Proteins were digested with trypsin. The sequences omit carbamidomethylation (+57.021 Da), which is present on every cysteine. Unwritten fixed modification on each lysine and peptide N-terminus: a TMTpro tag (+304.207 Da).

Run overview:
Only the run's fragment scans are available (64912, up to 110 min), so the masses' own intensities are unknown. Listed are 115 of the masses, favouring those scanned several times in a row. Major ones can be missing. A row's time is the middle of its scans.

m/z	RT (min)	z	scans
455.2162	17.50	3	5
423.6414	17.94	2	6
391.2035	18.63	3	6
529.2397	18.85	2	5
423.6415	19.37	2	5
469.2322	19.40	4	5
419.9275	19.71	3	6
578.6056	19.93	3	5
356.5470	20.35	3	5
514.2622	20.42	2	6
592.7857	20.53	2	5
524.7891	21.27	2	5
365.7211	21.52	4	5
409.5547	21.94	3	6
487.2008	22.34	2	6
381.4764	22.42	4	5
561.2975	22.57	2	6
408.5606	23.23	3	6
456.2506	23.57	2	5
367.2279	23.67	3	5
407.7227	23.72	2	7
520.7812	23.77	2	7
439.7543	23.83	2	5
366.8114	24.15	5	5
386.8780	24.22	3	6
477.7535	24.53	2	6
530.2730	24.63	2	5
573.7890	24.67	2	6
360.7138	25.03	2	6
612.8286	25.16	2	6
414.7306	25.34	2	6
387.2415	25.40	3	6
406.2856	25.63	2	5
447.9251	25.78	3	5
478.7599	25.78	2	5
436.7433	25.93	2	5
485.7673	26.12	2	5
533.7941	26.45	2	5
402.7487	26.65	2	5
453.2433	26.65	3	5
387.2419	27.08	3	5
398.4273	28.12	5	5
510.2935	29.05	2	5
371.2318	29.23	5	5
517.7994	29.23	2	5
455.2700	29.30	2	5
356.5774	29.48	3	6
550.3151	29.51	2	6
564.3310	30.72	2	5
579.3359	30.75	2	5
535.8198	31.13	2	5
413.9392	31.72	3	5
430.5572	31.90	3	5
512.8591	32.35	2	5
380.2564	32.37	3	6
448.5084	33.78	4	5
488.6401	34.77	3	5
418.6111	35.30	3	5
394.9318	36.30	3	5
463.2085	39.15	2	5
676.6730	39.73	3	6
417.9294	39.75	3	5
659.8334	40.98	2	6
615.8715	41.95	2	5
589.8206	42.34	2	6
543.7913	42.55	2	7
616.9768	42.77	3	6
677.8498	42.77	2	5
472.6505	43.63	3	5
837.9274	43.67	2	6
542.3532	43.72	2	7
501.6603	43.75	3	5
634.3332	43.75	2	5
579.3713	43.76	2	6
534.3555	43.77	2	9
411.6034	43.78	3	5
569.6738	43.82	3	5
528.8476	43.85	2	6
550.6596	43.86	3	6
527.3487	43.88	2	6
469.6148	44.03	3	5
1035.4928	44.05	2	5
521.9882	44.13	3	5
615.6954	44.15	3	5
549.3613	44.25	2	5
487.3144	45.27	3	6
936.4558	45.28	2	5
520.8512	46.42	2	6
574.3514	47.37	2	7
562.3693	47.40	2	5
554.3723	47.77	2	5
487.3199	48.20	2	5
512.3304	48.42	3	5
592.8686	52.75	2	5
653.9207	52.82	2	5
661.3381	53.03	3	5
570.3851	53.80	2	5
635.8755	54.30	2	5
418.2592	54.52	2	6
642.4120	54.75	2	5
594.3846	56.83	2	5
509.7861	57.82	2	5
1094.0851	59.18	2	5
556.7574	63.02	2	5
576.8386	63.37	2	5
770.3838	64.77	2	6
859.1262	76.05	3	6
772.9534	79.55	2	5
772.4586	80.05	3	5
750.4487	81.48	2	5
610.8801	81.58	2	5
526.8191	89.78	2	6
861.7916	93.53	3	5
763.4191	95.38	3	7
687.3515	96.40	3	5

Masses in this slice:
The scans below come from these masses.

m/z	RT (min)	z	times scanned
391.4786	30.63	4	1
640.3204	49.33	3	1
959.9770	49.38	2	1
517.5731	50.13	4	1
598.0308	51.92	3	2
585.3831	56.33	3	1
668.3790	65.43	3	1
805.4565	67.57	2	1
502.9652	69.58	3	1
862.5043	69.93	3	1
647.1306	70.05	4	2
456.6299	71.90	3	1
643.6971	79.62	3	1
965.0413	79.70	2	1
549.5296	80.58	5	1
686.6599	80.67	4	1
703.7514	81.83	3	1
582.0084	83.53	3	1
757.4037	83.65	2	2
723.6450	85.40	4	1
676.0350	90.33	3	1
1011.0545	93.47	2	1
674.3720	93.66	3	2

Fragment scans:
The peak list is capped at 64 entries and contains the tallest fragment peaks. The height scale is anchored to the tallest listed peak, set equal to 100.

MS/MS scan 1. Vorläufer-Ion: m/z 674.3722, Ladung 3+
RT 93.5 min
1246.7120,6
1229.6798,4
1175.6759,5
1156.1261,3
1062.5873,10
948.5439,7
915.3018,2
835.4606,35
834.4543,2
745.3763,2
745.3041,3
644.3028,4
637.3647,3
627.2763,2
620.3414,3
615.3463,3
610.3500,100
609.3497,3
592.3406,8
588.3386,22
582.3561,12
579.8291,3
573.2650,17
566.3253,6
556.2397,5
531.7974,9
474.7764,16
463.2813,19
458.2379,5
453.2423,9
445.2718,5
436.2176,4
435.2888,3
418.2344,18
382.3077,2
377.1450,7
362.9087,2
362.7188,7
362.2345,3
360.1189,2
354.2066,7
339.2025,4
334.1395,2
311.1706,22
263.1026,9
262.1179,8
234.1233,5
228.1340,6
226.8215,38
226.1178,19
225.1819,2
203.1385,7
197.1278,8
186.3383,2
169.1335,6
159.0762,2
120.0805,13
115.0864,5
Rank 1: GTFPQLNLAPVNFDAL (confidence 0.99)
Peak assignments:
m/z 120.0805: imm. F
m/z 169.1335: int(PV-CO)
m/z 197.1278: int(PV)
m/z 203.1385: y2
m/z 226.1178: int(PQ)
m/z 228.1340: int(LN)
m/z 234.1233: int(NF-CO)
m/z 262.1179: int(NF)
m/z 263.1026: int(FD)
m/z 311.1706: int(PVN)
m/z 334.1395: int(FDA)
m/z 339.2025: int(PQL)
m/z 362.2345: b1
m/z 377.1450: int(NFD)
m/z 435.2888: a2
m/z 445.2718: b2-H2O
m/z 453.2423: int(PQLN)
m/z 458.2379: int(PVNF)
m/z 463.2813: b2
m/z 566.3253: int(PQLNL)
m/z 573.2650: int(PVNFD)
m/z 582.3561: a3
m/z 592.3406: b3-H2O
m/z 610.3500: b3
m/z 637.3647: int(PQLNLA)
m/z 644.3028: int(PVNFDA)
m/z 835.4606: b5
m/z 948.5439: b6
m/z 1062.5873: b7
m/z 1175.6759: b8
m/z 1229.6798: b9-NH3
m/z 1246.7120: b9

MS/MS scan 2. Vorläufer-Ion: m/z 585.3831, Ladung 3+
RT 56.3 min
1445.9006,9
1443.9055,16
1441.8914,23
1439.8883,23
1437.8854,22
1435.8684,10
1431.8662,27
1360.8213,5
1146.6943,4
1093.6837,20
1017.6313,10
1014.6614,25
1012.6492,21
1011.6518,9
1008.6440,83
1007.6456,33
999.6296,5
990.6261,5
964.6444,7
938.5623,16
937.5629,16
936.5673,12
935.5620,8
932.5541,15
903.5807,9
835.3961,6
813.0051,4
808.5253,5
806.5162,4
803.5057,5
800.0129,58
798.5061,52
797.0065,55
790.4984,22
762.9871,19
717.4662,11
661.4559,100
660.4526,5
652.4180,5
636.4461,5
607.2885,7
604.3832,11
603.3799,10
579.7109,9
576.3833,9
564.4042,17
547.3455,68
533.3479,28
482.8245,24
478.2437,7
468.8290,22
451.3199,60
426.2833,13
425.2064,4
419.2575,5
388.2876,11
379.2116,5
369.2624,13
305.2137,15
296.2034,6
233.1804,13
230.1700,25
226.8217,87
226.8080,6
Rank 1: KNLEPLK (confidence 0.90) or KNIEPLK (confidence 0.10)
The I/L forms fit the peaks equally well.
Peak assignments for the leading candidate:
m/z 305.2137: tag ion
m/z 369.2624: b1 2+
m/z 426.2833: b2 2+
m/z 451.3199: y1
m/z 482.8245: b3 2+
m/z 547.3455: b4 2+
m/z 564.4042: y2
m/z 579.7109: precursor-NH3 3+
m/z 652.4180: b6 2+
m/z 661.4559: y3
m/z 790.4984: y4
m/z 903.5807: y5
m/z 964.6444: b3
m/z 1017.6313: y6
m/z 1093.6837: b4

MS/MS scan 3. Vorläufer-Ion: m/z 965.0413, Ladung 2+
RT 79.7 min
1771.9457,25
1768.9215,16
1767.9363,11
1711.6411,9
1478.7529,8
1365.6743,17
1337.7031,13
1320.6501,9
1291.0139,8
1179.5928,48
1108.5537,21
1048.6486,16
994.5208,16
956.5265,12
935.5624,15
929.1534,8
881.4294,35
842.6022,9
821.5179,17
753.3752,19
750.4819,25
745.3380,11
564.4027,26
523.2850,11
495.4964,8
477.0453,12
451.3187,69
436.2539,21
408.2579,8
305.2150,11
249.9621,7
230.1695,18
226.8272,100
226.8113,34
Rank 1: MSTEQLNAWIK (confidence 0.99)
Peak assignments:
m/z 305.2150: tag ion
m/z 408.2579: a1
m/z 436.2539: b1
m/z 451.3187: y1
m/z 523.2850: b2
m/z 564.4027: y2
m/z 750.4819: y3
m/z 753.3752: b4
m/z 821.5179: y4
m/z 881.4294: b5
m/z 935.5624: y5
m/z 956.5265: precursor-NH3 2+
m/z 994.5208: b6
m/z 1048.6486: y6
m/z 1108.5537: b7
m/z 1179.5928: b8
m/z 1365.6743: b9
m/z 1478.7529: b10

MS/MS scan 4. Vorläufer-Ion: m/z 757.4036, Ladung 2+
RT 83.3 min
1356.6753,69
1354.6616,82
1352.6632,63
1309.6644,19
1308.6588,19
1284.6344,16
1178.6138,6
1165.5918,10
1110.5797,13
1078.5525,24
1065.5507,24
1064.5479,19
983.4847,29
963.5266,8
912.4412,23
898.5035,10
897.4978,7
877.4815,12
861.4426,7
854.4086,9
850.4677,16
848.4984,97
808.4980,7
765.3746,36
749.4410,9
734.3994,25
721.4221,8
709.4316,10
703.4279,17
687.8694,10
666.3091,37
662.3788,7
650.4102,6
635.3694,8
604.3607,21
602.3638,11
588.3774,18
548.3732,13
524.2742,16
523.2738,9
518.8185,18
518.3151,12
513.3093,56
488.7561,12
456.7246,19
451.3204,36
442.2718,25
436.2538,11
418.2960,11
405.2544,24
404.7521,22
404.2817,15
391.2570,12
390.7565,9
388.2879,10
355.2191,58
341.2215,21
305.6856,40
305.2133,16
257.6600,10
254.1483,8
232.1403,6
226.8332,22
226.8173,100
Rank 1: MS[Formyl]DVFALSVGR (confidence 0.90)
Peak assignments:
m/z 232.1403: y2
m/z 305.2133: tag ion
m/z 436.2538: b1
m/z 513.3093: y5-H2O
m/z 602.3638: y6
m/z 666.3091: b3
m/z 749.4410: y7
m/z 765.3746: b4
m/z 848.4984: y8
m/z 912.4412: b5
m/z 963.5266: y9
m/z 983.4847: b6
m/z 1078.5525: y10
m/z 1165.5918: b8-H2O

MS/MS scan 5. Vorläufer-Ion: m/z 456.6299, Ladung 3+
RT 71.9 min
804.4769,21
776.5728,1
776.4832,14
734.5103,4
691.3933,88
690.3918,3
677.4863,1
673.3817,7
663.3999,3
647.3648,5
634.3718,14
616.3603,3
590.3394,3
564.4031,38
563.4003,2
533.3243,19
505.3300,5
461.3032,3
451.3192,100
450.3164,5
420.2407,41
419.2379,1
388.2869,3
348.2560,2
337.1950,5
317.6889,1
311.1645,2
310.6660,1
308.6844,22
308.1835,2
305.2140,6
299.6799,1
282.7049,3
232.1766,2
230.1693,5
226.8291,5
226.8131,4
Rank 1: DITGLIK (confidence 0.99)
Peak assignments:
m/z 282.7049: y2 2+
m/z 305.2140: tag ion
m/z 420.2407: b1
m/z 451.3192: y1
m/z 505.3300: a2
m/z 533.3243: b2
m/z 564.4031: y2
m/z 616.3603: b3-H2O
m/z 634.3718: b3
m/z 663.3999: a4
m/z 673.3817: b4-H2O
m/z 677.4863: y3
m/z 691.3933: b4
m/z 734.5103: y4
m/z 776.4832: a5
m/z 804.4769: b5

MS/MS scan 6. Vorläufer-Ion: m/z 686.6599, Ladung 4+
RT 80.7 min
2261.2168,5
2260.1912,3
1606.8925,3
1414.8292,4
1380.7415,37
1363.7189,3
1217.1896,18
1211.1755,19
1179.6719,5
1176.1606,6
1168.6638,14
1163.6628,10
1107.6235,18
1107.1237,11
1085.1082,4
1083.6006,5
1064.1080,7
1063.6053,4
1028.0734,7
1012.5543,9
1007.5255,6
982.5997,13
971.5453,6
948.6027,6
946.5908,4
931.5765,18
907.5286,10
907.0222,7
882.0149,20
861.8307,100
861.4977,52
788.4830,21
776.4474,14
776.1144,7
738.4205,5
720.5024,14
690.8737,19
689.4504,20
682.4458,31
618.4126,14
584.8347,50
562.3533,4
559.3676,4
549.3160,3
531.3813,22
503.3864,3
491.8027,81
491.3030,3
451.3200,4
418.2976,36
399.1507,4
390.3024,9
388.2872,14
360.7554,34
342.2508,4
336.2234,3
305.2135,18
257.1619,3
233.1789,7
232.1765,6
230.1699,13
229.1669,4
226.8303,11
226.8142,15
Rank 1: LISALEKPDADFDKLR (confidence 0.99)
Peak assignments:
m/z 305.2135: tag ion
m/z 360.7554: y3 2+
m/z 390.3024: a1
m/z 399.1507: int(PDAD)
m/z 418.2976: b1
m/z 491.8027: y5 2+
m/z 503.3864: a2
m/z 531.3813: b2
m/z 549.3160: y6 2+
m/z 562.3533: int(EK)
m/z 584.8347: y7 2+
m/z 618.4126: b3
m/z 682.4458: b7 2+
m/z 689.4504: b4
m/z 690.8737: y9 2+
m/z 720.5024: y3
m/z 738.4205: y14 3+
m/z 776.1144: y15 3+
m/z 776.4474: y15 3+ isotope
m/z 788.4830: b9 2+
m/z 907.0222: y10 2+
m/z 907.5286: y10 2+ isotope
m/z 931.5765: b6
m/z 971.5453: y11 2+
m/z 982.5997: y5
m/z 1012.5543: b13 2+
m/z 1063.6053: y13 2+
m/z 1064.1080: y13 2+ isotope
m/z 1107.1237: y14 2+
m/z 1107.6235: y14 2+ isotope
m/z 1163.6628: y15 2+
m/z 1168.6638: y7
m/z 1363.7189: y9-NH3
m/z 1380.7415: y9

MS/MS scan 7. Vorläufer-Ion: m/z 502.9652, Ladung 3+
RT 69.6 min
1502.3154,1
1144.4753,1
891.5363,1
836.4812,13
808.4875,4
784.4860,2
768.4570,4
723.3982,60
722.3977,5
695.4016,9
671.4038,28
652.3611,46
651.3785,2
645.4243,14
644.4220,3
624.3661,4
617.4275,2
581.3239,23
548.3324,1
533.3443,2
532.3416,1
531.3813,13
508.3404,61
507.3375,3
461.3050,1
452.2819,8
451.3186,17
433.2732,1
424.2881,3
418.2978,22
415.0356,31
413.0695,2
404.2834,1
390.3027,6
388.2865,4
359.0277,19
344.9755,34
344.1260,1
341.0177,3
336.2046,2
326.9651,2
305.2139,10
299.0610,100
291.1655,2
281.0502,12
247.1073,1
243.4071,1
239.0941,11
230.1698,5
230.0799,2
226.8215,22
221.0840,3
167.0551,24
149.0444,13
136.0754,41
Rank 1: FEAAIYGK (confidence 0.99)
Peak assignments:
m/z 136.0754: imm. Y
m/z 305.2139: tag ion
m/z 336.2046: y3 2+
m/z 424.2881: a1
m/z 451.3186: y1
m/z 452.2819: b1
m/z 508.3404: y2
m/z 581.3239: b2
m/z 624.3661: a3
m/z 652.3611: b3
m/z 671.4038: y3
m/z 695.4016: a4
m/z 723.3982: b4
m/z 784.4860: y4
m/z 808.4875: a5
m/z 836.4812: b5

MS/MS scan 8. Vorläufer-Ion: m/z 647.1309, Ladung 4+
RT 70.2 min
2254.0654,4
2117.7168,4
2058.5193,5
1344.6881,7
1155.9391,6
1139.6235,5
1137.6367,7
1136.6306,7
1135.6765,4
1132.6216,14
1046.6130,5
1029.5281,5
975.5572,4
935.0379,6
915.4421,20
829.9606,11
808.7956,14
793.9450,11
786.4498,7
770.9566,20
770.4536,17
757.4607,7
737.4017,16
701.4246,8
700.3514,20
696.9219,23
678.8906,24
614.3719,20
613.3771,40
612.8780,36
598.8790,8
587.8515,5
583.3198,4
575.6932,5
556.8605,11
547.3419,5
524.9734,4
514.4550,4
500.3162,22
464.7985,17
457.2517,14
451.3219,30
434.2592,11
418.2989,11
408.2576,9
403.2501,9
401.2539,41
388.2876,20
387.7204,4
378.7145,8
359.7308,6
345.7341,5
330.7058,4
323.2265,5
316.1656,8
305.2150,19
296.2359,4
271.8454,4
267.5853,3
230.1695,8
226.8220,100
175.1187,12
Rank 1: RGSLPIALDEVITDGHKR (confidence 0.99)
Peak assignments:
m/z 175.1187: y1
m/z 305.2150: tag ion
m/z 359.7308: b4 2+
m/z 401.2539: y4 2+
m/z 408.2576: b5 2+
m/z 464.7985: b6 2+
m/z 500.3162: b7 2+
m/z 556.8605: b8 2+
m/z 614.3719: b9 2+
m/z 678.8906: b10 2+
m/z 701.4246: b4-NH3
m/z 737.4017: y10 2+
m/z 793.9450: y11 2+

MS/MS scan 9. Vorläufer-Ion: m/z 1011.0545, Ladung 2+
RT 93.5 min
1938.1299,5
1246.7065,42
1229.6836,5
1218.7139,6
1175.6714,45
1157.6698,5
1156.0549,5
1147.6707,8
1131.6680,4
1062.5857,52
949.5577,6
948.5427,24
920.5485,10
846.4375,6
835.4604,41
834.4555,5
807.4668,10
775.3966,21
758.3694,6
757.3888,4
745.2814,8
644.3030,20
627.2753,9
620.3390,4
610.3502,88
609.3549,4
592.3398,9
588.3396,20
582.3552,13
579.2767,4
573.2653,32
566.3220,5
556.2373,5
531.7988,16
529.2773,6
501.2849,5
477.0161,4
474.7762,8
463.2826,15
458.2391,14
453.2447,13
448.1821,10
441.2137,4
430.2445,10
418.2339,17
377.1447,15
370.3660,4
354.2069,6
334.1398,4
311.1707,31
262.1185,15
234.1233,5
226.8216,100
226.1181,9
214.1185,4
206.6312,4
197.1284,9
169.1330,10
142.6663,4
The same neutral mass as scan 1, in a different charge state and at about the same time. Recurring here: that scan's b2, b3, b5, b6, b7, b8 and b9.
Rank 1: GTFPQLNLAPVNFDAL (confidence 0.99)
Peak assignments:
m/z 169.1330: int(PV-CO)
m/z 197.1284: int(PV)
m/z 214.1185: int(VN)
m/z 226.1181: int(PQ)
m/z 234.1233: int(NF-CO)
m/z 262.1185: int(NF)
m/z 311.1707: int(PVN)
m/z 334.1398: int(FDA)
m/z 377.1447: int(NFD)
m/z 448.1821: int(NFDA)
m/z 453.2447: int(PQLN)
m/z 458.2391: int(PVNF)
m/z 463.2826: b2
m/z 573.2653: int(PVNFD)
m/z 579.2767: y5
m/z 582.3552: a3
m/z 592.3398: b3-H2O
m/z 610.3502: b3
m/z 644.3030: int(PVNFDA)
m/z 757.3888: y7-H2O
m/z 758.3694: y7-NH3
m/z 775.3966: y7
m/z 807.4668: a5
m/z 835.4604: b5
m/z 846.4375: y8
m/z 920.5485: a6
m/z 948.5427: b6
m/z 1062.5857: b7
m/z 1147.6707: a8
m/z 1157.6698: b8-H2O
m/z 1175.6714: b8
m/z 1218.7139: a9
m/z 1229.6836: b9-NH3
m/z 1246.7065: b9

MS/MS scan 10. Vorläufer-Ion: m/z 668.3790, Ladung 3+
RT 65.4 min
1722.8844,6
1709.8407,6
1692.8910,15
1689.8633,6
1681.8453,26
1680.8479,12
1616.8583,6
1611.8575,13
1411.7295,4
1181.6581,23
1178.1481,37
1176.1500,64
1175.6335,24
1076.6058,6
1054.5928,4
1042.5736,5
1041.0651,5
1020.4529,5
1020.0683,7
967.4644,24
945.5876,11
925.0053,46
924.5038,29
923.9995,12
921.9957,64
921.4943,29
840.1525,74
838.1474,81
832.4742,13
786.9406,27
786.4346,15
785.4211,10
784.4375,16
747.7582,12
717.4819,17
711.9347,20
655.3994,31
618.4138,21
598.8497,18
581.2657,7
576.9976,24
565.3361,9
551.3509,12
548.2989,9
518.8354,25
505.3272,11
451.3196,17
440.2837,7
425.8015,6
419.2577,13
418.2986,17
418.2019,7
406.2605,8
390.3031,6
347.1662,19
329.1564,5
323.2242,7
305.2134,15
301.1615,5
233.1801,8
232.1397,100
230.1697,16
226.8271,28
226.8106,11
Rank 1: LKADCLLYAN[Deamidated]GR (confidence 0.99)
Peak assignments:
m/z 232.1397: y2
m/z 305.2134: tag ion
m/z 329.1564: y3-H2O
m/z 347.1662: y3
m/z 390.3031: a1
m/z 418.2019: y4
m/z 418.2986: b1
m/z 425.8015: b2 2+
m/z 518.8354: b4 2+
m/z 581.2657: y5
m/z 598.8497: b5 2+
m/z 711.9347: b7 2+
m/z 967.4644: y8

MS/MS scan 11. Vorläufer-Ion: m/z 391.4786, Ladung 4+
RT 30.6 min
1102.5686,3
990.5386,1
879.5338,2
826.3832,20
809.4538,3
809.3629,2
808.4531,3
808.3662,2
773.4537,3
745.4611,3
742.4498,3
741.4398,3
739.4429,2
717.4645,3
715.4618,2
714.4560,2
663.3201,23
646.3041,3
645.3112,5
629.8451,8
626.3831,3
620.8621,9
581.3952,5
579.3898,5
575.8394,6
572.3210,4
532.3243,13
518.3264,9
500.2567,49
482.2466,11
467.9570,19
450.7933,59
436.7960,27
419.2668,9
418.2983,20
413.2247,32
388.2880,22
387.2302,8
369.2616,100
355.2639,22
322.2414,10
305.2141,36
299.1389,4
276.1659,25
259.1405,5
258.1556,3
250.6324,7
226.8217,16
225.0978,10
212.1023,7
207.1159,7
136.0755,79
Rank 1: KYYSHTR (confidence 0.99)
Peak assignments:
m/z 136.0755: imm. Y
m/z 207.1159: y3 2+
m/z 225.0978: int(SH)
m/z 250.6324: y4 2+
m/z 258.1556: y2-H2O
m/z 259.1405: y2-NH3
m/z 276.1659: y2
m/z 305.2141: tag ion
m/z 369.2616: b1 2+
m/z 413.2247: y3
m/z 450.7933: b2 2+
m/z 482.2466: y4-H2O
m/z 500.2567: y4
m/z 532.3243: b3 2+
m/z 575.8394: b4 2+
m/z 645.3112: y5-H2O
m/z 663.3201: y5
m/z 808.3662: y6-H2O
m/z 809.3629: y6-NH3
m/z 826.3832: y6

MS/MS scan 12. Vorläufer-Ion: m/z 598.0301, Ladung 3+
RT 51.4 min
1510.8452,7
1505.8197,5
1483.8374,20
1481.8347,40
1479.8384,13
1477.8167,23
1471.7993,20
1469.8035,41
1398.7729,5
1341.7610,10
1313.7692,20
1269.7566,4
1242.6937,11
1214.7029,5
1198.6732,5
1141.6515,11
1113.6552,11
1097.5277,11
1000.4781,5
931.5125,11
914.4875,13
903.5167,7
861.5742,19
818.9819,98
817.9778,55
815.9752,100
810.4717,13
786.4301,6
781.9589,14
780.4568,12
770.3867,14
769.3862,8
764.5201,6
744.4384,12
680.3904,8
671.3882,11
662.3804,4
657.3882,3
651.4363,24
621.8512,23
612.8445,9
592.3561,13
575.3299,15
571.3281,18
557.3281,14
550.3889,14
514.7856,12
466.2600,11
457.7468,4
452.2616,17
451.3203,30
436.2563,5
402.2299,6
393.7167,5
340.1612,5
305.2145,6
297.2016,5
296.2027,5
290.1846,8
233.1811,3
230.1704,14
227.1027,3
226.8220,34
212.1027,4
Rank 1: MRPNQPLTVK (confidence 0.99)
Peak assignments:
m/z 305.2145: tag ion
m/z 340.1612: int(PNQ)
m/z 393.7167: b4-NH3 2+
m/z 402.2299: b4 2+
m/z 436.2563: b1
m/z 451.3203: y1
m/z 457.7468: b5-NH3 2+
m/z 466.2600: b5 2+
m/z 514.7856: b6 2+
m/z 550.3889: y2
m/z 571.3281: b7 2+
m/z 575.3299: b2-NH3
m/z 592.3561: b2
m/z 612.8445: b8-H2O 2+
m/z 621.8512: b8 2+
m/z 651.4363: y3
m/z 662.3804: b9-H2O 2+
m/z 671.3882: b9 2+
m/z 764.5201: y4
m/z 786.4301: b4-NH3
m/z 861.5742: y5
m/z 903.5167: a5
m/z 914.4875: b5-NH3
m/z 931.5125: b5
m/z 1113.6552: a7
m/z 1141.6515: b7
m/z 1214.7029: a8
m/z 1242.6937: b8
m/z 1313.7692: a9
m/z 1341.7610: b9

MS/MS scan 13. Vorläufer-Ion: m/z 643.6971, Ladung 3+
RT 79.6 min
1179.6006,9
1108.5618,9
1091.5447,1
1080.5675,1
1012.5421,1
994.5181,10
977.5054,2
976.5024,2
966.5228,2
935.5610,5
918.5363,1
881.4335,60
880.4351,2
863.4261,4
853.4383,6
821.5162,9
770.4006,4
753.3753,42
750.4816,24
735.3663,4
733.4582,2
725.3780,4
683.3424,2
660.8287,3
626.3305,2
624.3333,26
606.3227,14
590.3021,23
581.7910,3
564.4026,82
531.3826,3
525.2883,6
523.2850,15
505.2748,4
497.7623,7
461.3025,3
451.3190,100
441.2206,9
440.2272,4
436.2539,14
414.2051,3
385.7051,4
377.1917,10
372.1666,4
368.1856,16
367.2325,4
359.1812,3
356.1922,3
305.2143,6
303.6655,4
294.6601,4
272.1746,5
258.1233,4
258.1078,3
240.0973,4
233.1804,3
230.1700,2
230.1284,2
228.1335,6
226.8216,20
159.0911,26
The same neutral mass as scan 3, in a different charge state and at about the same time. Shared peaks include that scan's b6, b7, b8, y1, y2, y3, y4 and y5.
Rank 1: MSTEQLNAWIK (confidence 0.99)
Peak assignments:
m/z 159.0911: imm. W
m/z 228.1335: int(LN)
m/z 230.1284: int(AW-CO)
m/z 240.0973: int(EQ-H2O)
m/z 258.1078: int(EQ)
m/z 258.1233: int(AW)
m/z 305.2143: tag ion
m/z 356.1922: int(QLN)
m/z 367.2325: y3-NH3 2+
m/z 372.1666: int(NAW)
m/z 436.2539: b1
m/z 451.3190: y1
m/z 505.2748: b2-H2O
m/z 523.2850: b2
m/z 564.4026: y2
m/z 606.3227: b3-H2O
m/z 624.3333: b3
m/z 725.3780: a4
m/z 733.4582: y3-NH3
m/z 735.3663: b4-H2O
m/z 750.4816: y3
m/z 753.3753: b4
m/z 821.5162: y4
m/z 853.4383: a5
m/z 863.4261: b5-H2O
m/z 881.4335: b5
m/z 918.5363: y5-NH3
m/z 935.5610: y5
m/z 966.5228: a6
m/z 976.5024: b6-H2O
m/z 977.5054: b6-H2O isotope
m/z 994.5181: b6
m/z 1080.5675: a7
m/z 1108.5618: b7
m/z 1179.6006: b8

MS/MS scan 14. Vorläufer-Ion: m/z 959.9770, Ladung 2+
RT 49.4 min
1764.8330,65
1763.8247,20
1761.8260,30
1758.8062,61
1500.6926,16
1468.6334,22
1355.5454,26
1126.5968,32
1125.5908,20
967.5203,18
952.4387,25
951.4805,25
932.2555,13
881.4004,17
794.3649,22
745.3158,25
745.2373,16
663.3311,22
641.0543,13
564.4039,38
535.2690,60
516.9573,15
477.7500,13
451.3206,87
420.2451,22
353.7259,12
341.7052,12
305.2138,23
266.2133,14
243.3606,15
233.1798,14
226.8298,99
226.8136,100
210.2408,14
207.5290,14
Rank 1: DDQMSACNEIK (confidence 0.99)
Peak assignments:
m/z 305.2138: tag ion
m/z 420.2451: b1
m/z 451.3206: y1
m/z 535.2690: b2
m/z 564.4039: y2
m/z 663.3311: b3
m/z 794.3649: b4
m/z 881.4004: b5
m/z 952.4387: b6
m/z 967.5203: y5
m/z 1125.5908: y7
m/z 1355.5454: b9
m/z 1468.6334: b10

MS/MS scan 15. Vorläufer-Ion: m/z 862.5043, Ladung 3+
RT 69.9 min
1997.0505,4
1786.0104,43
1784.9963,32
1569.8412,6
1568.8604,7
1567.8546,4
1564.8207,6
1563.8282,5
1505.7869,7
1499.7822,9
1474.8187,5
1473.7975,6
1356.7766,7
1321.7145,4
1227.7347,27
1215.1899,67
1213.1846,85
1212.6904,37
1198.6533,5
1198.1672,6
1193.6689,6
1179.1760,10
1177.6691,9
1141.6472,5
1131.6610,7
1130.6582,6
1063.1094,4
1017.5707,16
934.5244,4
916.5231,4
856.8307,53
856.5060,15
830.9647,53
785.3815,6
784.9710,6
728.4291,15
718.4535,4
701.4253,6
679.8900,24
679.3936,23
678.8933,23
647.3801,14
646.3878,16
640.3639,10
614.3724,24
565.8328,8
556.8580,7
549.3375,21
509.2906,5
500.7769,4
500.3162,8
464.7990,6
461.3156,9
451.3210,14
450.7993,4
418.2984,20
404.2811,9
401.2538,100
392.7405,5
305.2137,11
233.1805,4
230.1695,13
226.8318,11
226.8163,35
Same neutral mass as scan 8, in a different charge state and at about the same time. Shared peaks include that scan's b6 2+, b7 2+, b8 2+, b9 2+, b10 2+ and y4 2+.
Rank 1: RGSLPIALDEVITDGHKR (confidence 0.99)
Peak assignments:
m/z 305.2137: tag ion
m/z 392.7405: y4-NH3 2+
m/z 401.2538: y4 2+
m/z 461.3156: b1
m/z 464.7990: b6 2+
m/z 500.3162: b7 2+
m/z 500.7769: y6-NH3 2+
m/z 509.2906: y6 2+
m/z 556.8580: b8 2+
m/z 565.8328: y7 2+
m/z 614.3724: b9 2+
m/z 678.8933: b10 2+
m/z 679.3936: b10 2+ isotope
m/z 679.8900: y9 2+
m/z 701.4253: b4-NH3
m/z 718.4535: b4
m/z 728.4291: b11 2+
m/z 784.9710: b12 2+
m/z 856.5060: precursor-H2O 3+
m/z 856.8307: precursor-NH3 3+
m/z 916.5231: y5
m/z 934.5244: y14 2+
m/z 1017.5707: y6
m/z 1063.1094: y17 2+
m/z 1130.6582: y7
m/z 1131.6610: y7 isotope
m/z 1212.6904: y8-NH3
m/z 1227.7347: b9
m/z 1356.7766: b10
m/z 1473.7975: y10
m/z 1568.8604: y11-H2O
m/z 1569.8412: y11-NH3
m/z 1784.9963: b14
m/z 1786.0104: b14 isotope

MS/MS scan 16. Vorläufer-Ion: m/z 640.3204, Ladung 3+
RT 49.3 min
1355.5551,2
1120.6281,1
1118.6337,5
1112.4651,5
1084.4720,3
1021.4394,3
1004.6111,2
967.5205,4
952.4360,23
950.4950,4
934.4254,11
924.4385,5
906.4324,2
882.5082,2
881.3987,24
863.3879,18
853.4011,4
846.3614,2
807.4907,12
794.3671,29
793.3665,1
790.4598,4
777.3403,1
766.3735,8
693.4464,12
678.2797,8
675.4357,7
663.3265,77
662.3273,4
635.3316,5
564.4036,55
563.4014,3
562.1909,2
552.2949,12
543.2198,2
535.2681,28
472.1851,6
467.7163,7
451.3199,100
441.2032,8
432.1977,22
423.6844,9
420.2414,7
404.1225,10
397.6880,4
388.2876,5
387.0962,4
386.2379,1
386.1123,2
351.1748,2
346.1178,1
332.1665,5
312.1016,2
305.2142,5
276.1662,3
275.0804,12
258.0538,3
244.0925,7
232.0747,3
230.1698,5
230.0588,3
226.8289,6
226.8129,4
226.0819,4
Same neutral mass as scan 14, in a different charge state and at about the same time. Recurring here: scan 14's b3, b4, b5, b6, b9, y1, y2 and y5.
Rank 1: DDQMSACNEIK (confidence 0.99)
Peak assignments:
m/z 232.0747: int(AC)
m/z 244.0925: int(DQ)
m/z 275.0804: int(CN)
m/z 305.2142: tag ion
m/z 346.1178: int(ACN)
m/z 386.1123: int(CNE-H2O)
m/z 404.1225: int(CNE)
m/z 420.2414: b1
m/z 451.3199: y1
m/z 535.2681: b2
m/z 564.4036: y2
m/z 635.3316: a3
m/z 663.3265: b3
m/z 675.4357: y3-H2O
m/z 693.4464: y3
m/z 766.3735: a4
m/z 777.3403: b4-NH3
m/z 790.4598: y4-NH3
m/z 794.3671: b4
m/z 807.4907: y4
m/z 853.4011: a5
m/z 863.3879: b5-H2O
m/z 881.3987: b5
m/z 924.4385: a6
m/z 934.4254: b6-H2O
m/z 950.4950: y5-NH3
m/z 952.4360: b6
m/z 967.5205: y5
m/z 1084.4720: a7
m/z 1112.4651: b7
m/z 1355.5551: b9

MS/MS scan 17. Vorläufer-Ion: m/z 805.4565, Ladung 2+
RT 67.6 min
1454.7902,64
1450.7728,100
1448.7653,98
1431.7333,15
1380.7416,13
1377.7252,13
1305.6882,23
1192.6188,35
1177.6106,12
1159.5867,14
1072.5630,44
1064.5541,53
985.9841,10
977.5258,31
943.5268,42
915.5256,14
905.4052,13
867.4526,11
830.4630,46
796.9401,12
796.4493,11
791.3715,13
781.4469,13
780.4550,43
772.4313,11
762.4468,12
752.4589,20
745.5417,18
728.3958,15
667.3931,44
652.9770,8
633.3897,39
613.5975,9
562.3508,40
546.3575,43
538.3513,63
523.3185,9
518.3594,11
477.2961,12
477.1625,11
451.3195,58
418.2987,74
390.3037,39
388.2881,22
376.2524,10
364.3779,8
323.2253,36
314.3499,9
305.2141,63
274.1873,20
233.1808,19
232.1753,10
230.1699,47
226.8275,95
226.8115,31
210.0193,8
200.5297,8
Rank 1: LQSFYESK (confidence 0.99)
Peak assignments:
m/z 305.2141: tag ion
m/z 390.3037: a1
m/z 418.2987: b1
m/z 451.3195: y1
m/z 518.3594: a2
m/z 538.3513: y2
m/z 546.3575: b2
m/z 633.3897: b3
m/z 667.3931: y3
m/z 752.4589: a4
m/z 762.4468: b4-H2O
m/z 780.4550: b4
m/z 796.4493: precursor-H2O 2+
m/z 796.9401: precursor-NH3 2+
m/z 830.4630: y4
m/z 915.5256: a5
m/z 943.5268: b5
m/z 977.5258: y5
m/z 1064.5541: y6
m/z 1072.5630: b6
m/z 1159.5867: b7
m/z 1192.6188: y7

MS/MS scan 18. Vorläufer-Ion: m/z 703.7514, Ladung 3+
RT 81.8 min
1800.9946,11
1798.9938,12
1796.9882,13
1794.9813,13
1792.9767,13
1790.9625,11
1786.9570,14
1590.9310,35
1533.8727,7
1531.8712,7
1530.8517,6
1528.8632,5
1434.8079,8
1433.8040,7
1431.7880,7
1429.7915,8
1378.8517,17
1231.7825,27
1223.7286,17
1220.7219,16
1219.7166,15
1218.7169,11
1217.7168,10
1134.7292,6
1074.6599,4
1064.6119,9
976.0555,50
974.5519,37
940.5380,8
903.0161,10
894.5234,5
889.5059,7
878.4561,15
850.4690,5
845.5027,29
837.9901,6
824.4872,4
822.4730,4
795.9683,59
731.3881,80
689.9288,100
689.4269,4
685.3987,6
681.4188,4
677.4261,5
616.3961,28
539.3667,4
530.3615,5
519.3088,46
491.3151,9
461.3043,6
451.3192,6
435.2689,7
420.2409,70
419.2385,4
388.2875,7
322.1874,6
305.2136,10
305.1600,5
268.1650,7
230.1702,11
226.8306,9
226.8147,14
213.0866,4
Rank 1: DVPDFPKPGIIFR (confidence 0.99)
Peak assignments:
m/z 213.0866: int(PD)
m/z 268.1650: int(PGI)
m/z 305.1600: y2-NH3
m/z 305.2136: tag ion
m/z 322.1874: y2
m/z 420.2409: b1
m/z 435.2689: y3
m/z 491.3151: a2
m/z 519.3088: b2
m/z 530.3615: int(PK)
m/z 616.3961: y8 2+
m/z 677.4261: int(FPK)
m/z 681.4188: y9-NH3 2+
m/z 685.3987: y6-NH3
m/z 689.9288: y9 2+
m/z 731.3881: b4
m/z 795.9683: y11 2+
m/z 837.9901: b10 2+
m/z 845.5027: y12 2+
m/z 878.4561: b5
m/z 889.5059: int(PDFPK)
m/z 894.5234: b11 2+
m/z 1134.7292: y7
m/z 1231.7825: y8
m/z 1378.8517: y9
m/z 1590.9310: y11

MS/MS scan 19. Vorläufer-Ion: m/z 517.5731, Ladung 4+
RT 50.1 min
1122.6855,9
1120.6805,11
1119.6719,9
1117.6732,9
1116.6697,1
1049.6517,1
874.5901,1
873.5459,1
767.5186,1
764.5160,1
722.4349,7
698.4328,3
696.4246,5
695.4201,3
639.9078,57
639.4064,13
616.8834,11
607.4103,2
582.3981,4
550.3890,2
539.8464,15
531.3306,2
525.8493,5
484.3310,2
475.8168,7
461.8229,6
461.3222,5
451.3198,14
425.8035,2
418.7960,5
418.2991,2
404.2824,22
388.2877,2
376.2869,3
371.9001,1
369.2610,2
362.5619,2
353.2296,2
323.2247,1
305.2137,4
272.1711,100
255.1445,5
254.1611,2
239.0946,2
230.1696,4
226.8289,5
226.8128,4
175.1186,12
Rank 1: VKNQPGIN[Deamidated]GVK (confidence 0.90)
Peak assignments:
m/z 305.2137: tag ion
m/z 376.2869: a1
m/z 404.2824: b1
m/z 418.7960: b2 2+
m/z 451.3198: y1
m/z 475.8168: b3 2+
m/z 531.3306: b4-NH3 2+
m/z 539.8464: b4 2+
m/z 550.3890: y2
m/z 607.4103: y3
m/z 616.8834: b6 2+
m/z 722.4349: y4

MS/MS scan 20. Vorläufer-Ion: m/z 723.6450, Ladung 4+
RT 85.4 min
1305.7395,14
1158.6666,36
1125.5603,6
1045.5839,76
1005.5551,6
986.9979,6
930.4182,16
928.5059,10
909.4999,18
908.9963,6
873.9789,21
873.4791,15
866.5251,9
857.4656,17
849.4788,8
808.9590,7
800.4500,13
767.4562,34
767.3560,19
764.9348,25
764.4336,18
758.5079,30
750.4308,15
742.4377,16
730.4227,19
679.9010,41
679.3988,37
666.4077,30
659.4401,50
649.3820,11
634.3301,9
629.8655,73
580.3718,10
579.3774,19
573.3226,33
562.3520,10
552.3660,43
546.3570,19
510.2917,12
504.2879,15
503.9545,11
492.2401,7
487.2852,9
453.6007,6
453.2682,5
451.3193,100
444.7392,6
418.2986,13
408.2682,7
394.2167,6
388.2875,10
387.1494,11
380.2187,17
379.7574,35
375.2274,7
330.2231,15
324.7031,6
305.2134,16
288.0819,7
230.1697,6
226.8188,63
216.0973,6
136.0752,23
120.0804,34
Rank 1: LRPSGAAGMLVTSAEAFADYQK (confidence 0.99)
Peak assignments:
m/z 120.0804: imm. F
m/z 136.0752: imm. Y
m/z 216.0973: int(SGA)
m/z 305.2134: tag ion
m/z 418.2986: b1
m/z 451.3193: y1
m/z 562.3520: y2-NH3
m/z 573.3226: b9 2+
m/z 579.3774: y2
m/z 629.8655: b10 2+
m/z 679.3988: b11 2+
m/z 679.9010: b11 2+ isotope
m/z 742.4377: y3
m/z 764.4336: b13-H2O 2+
m/z 764.9348: b13-H2O 2+ isotope
m/z 800.4500: b14-NH3 2+
m/z 808.9590: b14 2+
m/z 857.4656: y4
m/z 873.4791: b15 2+
m/z 873.9789: b15 2+ isotope
m/z 908.9963: b16 2+
m/z 928.5059: y5
Further peaks fit a co-eluting peptide: IQLVGDDLFVTNTK (3+), giving b2 546.3570, y2 552.3660, b3 659.4401, y3 666.4077, b4 758.5079, y4 767.4562, y5 866.5251, b7 1045.5839, b8 1158.6666, b9 1305.7395

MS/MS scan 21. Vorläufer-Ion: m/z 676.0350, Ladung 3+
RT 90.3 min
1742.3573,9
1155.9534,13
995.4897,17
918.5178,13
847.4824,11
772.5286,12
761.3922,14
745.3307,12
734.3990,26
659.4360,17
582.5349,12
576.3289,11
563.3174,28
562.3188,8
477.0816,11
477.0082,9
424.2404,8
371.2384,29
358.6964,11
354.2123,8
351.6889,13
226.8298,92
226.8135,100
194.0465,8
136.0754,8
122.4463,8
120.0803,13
Rank 1: N[Deamidated]GVTGIALSFAGFDPVR (confidence 0.85)
Peak assignments:
m/z 120.0803: imm. F
m/z 354.2123: y3-NH3
m/z 371.2384: y3
m/z 576.3289: b3
m/z 734.3990: b5
m/z 761.3922: y7
m/z 847.4824: b6
m/z 918.5178: b7
m/z 995.4897: y9

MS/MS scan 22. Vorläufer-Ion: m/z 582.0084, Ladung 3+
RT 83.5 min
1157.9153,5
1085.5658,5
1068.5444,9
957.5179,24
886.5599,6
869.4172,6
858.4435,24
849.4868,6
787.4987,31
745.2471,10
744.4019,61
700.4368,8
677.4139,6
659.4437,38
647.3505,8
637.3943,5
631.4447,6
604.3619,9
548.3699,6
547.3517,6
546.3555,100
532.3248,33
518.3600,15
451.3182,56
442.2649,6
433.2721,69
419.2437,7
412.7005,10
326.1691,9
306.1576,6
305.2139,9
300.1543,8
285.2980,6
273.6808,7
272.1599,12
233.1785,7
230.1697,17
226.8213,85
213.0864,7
Rank 1: QLIQVNPDILMR (confidence 0.99)
Peak assignments:
m/z 213.0864: int(PD)
m/z 305.2139: tag ion
m/z 306.1576: y2
m/z 326.1691: int(PDI)
m/z 419.2437: y3
m/z 433.2721: b1
m/z 518.3600: a2
m/z 532.3248: y4
m/z 546.3555: b2
m/z 631.4447: a3
m/z 647.3505: y5
m/z 659.4437: b3
m/z 744.4019: y6
m/z 787.4987: b4
m/z 858.4435: y7
m/z 886.5599: b5
m/z 957.5179: y8
m/z 1068.5444: y9-NH3
m/z 1085.5658: y9

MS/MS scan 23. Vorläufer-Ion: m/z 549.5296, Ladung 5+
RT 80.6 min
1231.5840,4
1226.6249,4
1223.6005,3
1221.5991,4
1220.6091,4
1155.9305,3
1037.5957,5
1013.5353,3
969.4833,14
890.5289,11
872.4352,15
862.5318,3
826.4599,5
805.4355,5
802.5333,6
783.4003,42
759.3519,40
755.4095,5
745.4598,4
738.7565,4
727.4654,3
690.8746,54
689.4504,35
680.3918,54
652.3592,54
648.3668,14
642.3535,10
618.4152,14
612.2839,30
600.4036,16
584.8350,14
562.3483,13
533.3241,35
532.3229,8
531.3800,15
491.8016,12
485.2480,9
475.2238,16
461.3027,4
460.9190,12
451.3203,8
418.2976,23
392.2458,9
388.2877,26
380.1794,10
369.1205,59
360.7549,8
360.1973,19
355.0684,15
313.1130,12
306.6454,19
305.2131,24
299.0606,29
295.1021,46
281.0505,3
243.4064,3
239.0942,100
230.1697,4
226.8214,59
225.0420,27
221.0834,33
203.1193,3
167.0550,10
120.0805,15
Same neutral mass as scan 6, at another charge and at about the same time. The peaks in common include scan 6's b1, b2, b3, b4, y3 2+, y5 2+, y7 2+ and y9 2+.
Rank 1: LISALEKPDADFDKLR (confidence 0.99)
Peak assignments:
m/z 120.0805: imm. F
m/z 305.2131: tag ion
m/z 360.7549: y3 2+
m/z 418.2976: b1
m/z 460.9190: y9 3+
m/z 491.8016: y5 2+
m/z 531.3800: b2
m/z 584.8350: y7 2+
m/z 600.4036: b3-H2O
m/z 618.4152: b3
m/z 642.3535: y8 2+
m/z 689.4504: b4
m/z 690.8746: y9 2+
m/z 802.5333: b5
Further peaks fit a co-eluting peptide: LDFPLFHDQGR (3+), giving y3 360.1973, y4 475.2238, b2 533.3241, y5 612.2839, b3 680.3918, y6 759.3519, y7 872.4352, b5 890.5289, y8 969.4833, b6 1037.5957, y10 1231.5840

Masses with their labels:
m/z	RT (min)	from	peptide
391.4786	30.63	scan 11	KYYSHTR
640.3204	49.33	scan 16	DDQMSACNEIK
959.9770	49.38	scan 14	DDQMSACNEIK
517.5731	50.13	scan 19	VKNQPGIN[Deamidated]GVK
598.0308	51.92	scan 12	MRPNQPLTVK
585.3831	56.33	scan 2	KNLEPLK
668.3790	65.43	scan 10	LKADCLLYAN[Deamidated]GR
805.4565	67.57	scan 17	LQSFYESK
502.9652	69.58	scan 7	FEAAIYGK
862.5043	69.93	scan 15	RGSLPIALDEVITDGHKR
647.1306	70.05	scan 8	RGSLPIALDEVITDGHKR
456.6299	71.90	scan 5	DITGLIK
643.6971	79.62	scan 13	MSTEQLNAWIK
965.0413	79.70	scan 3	MSTEQLNAWIK
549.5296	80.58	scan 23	LISALEKPDADFDKLR
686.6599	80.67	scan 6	LISALEKPDADFDKLR
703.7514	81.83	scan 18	DVPDFPKPGIIFR
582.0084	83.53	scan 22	QLIQVNPDILMR
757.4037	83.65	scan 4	MS[Formyl]DVFALSVGR
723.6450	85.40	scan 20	LRPSGAAGMLVTSAEAFADYQK
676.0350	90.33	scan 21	N[Deamidated]GVTGIALSFAGFDPVR
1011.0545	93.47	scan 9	GTFPQLNLAPVNFDAL
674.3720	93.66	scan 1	GTFPQLNLAPVNFDAL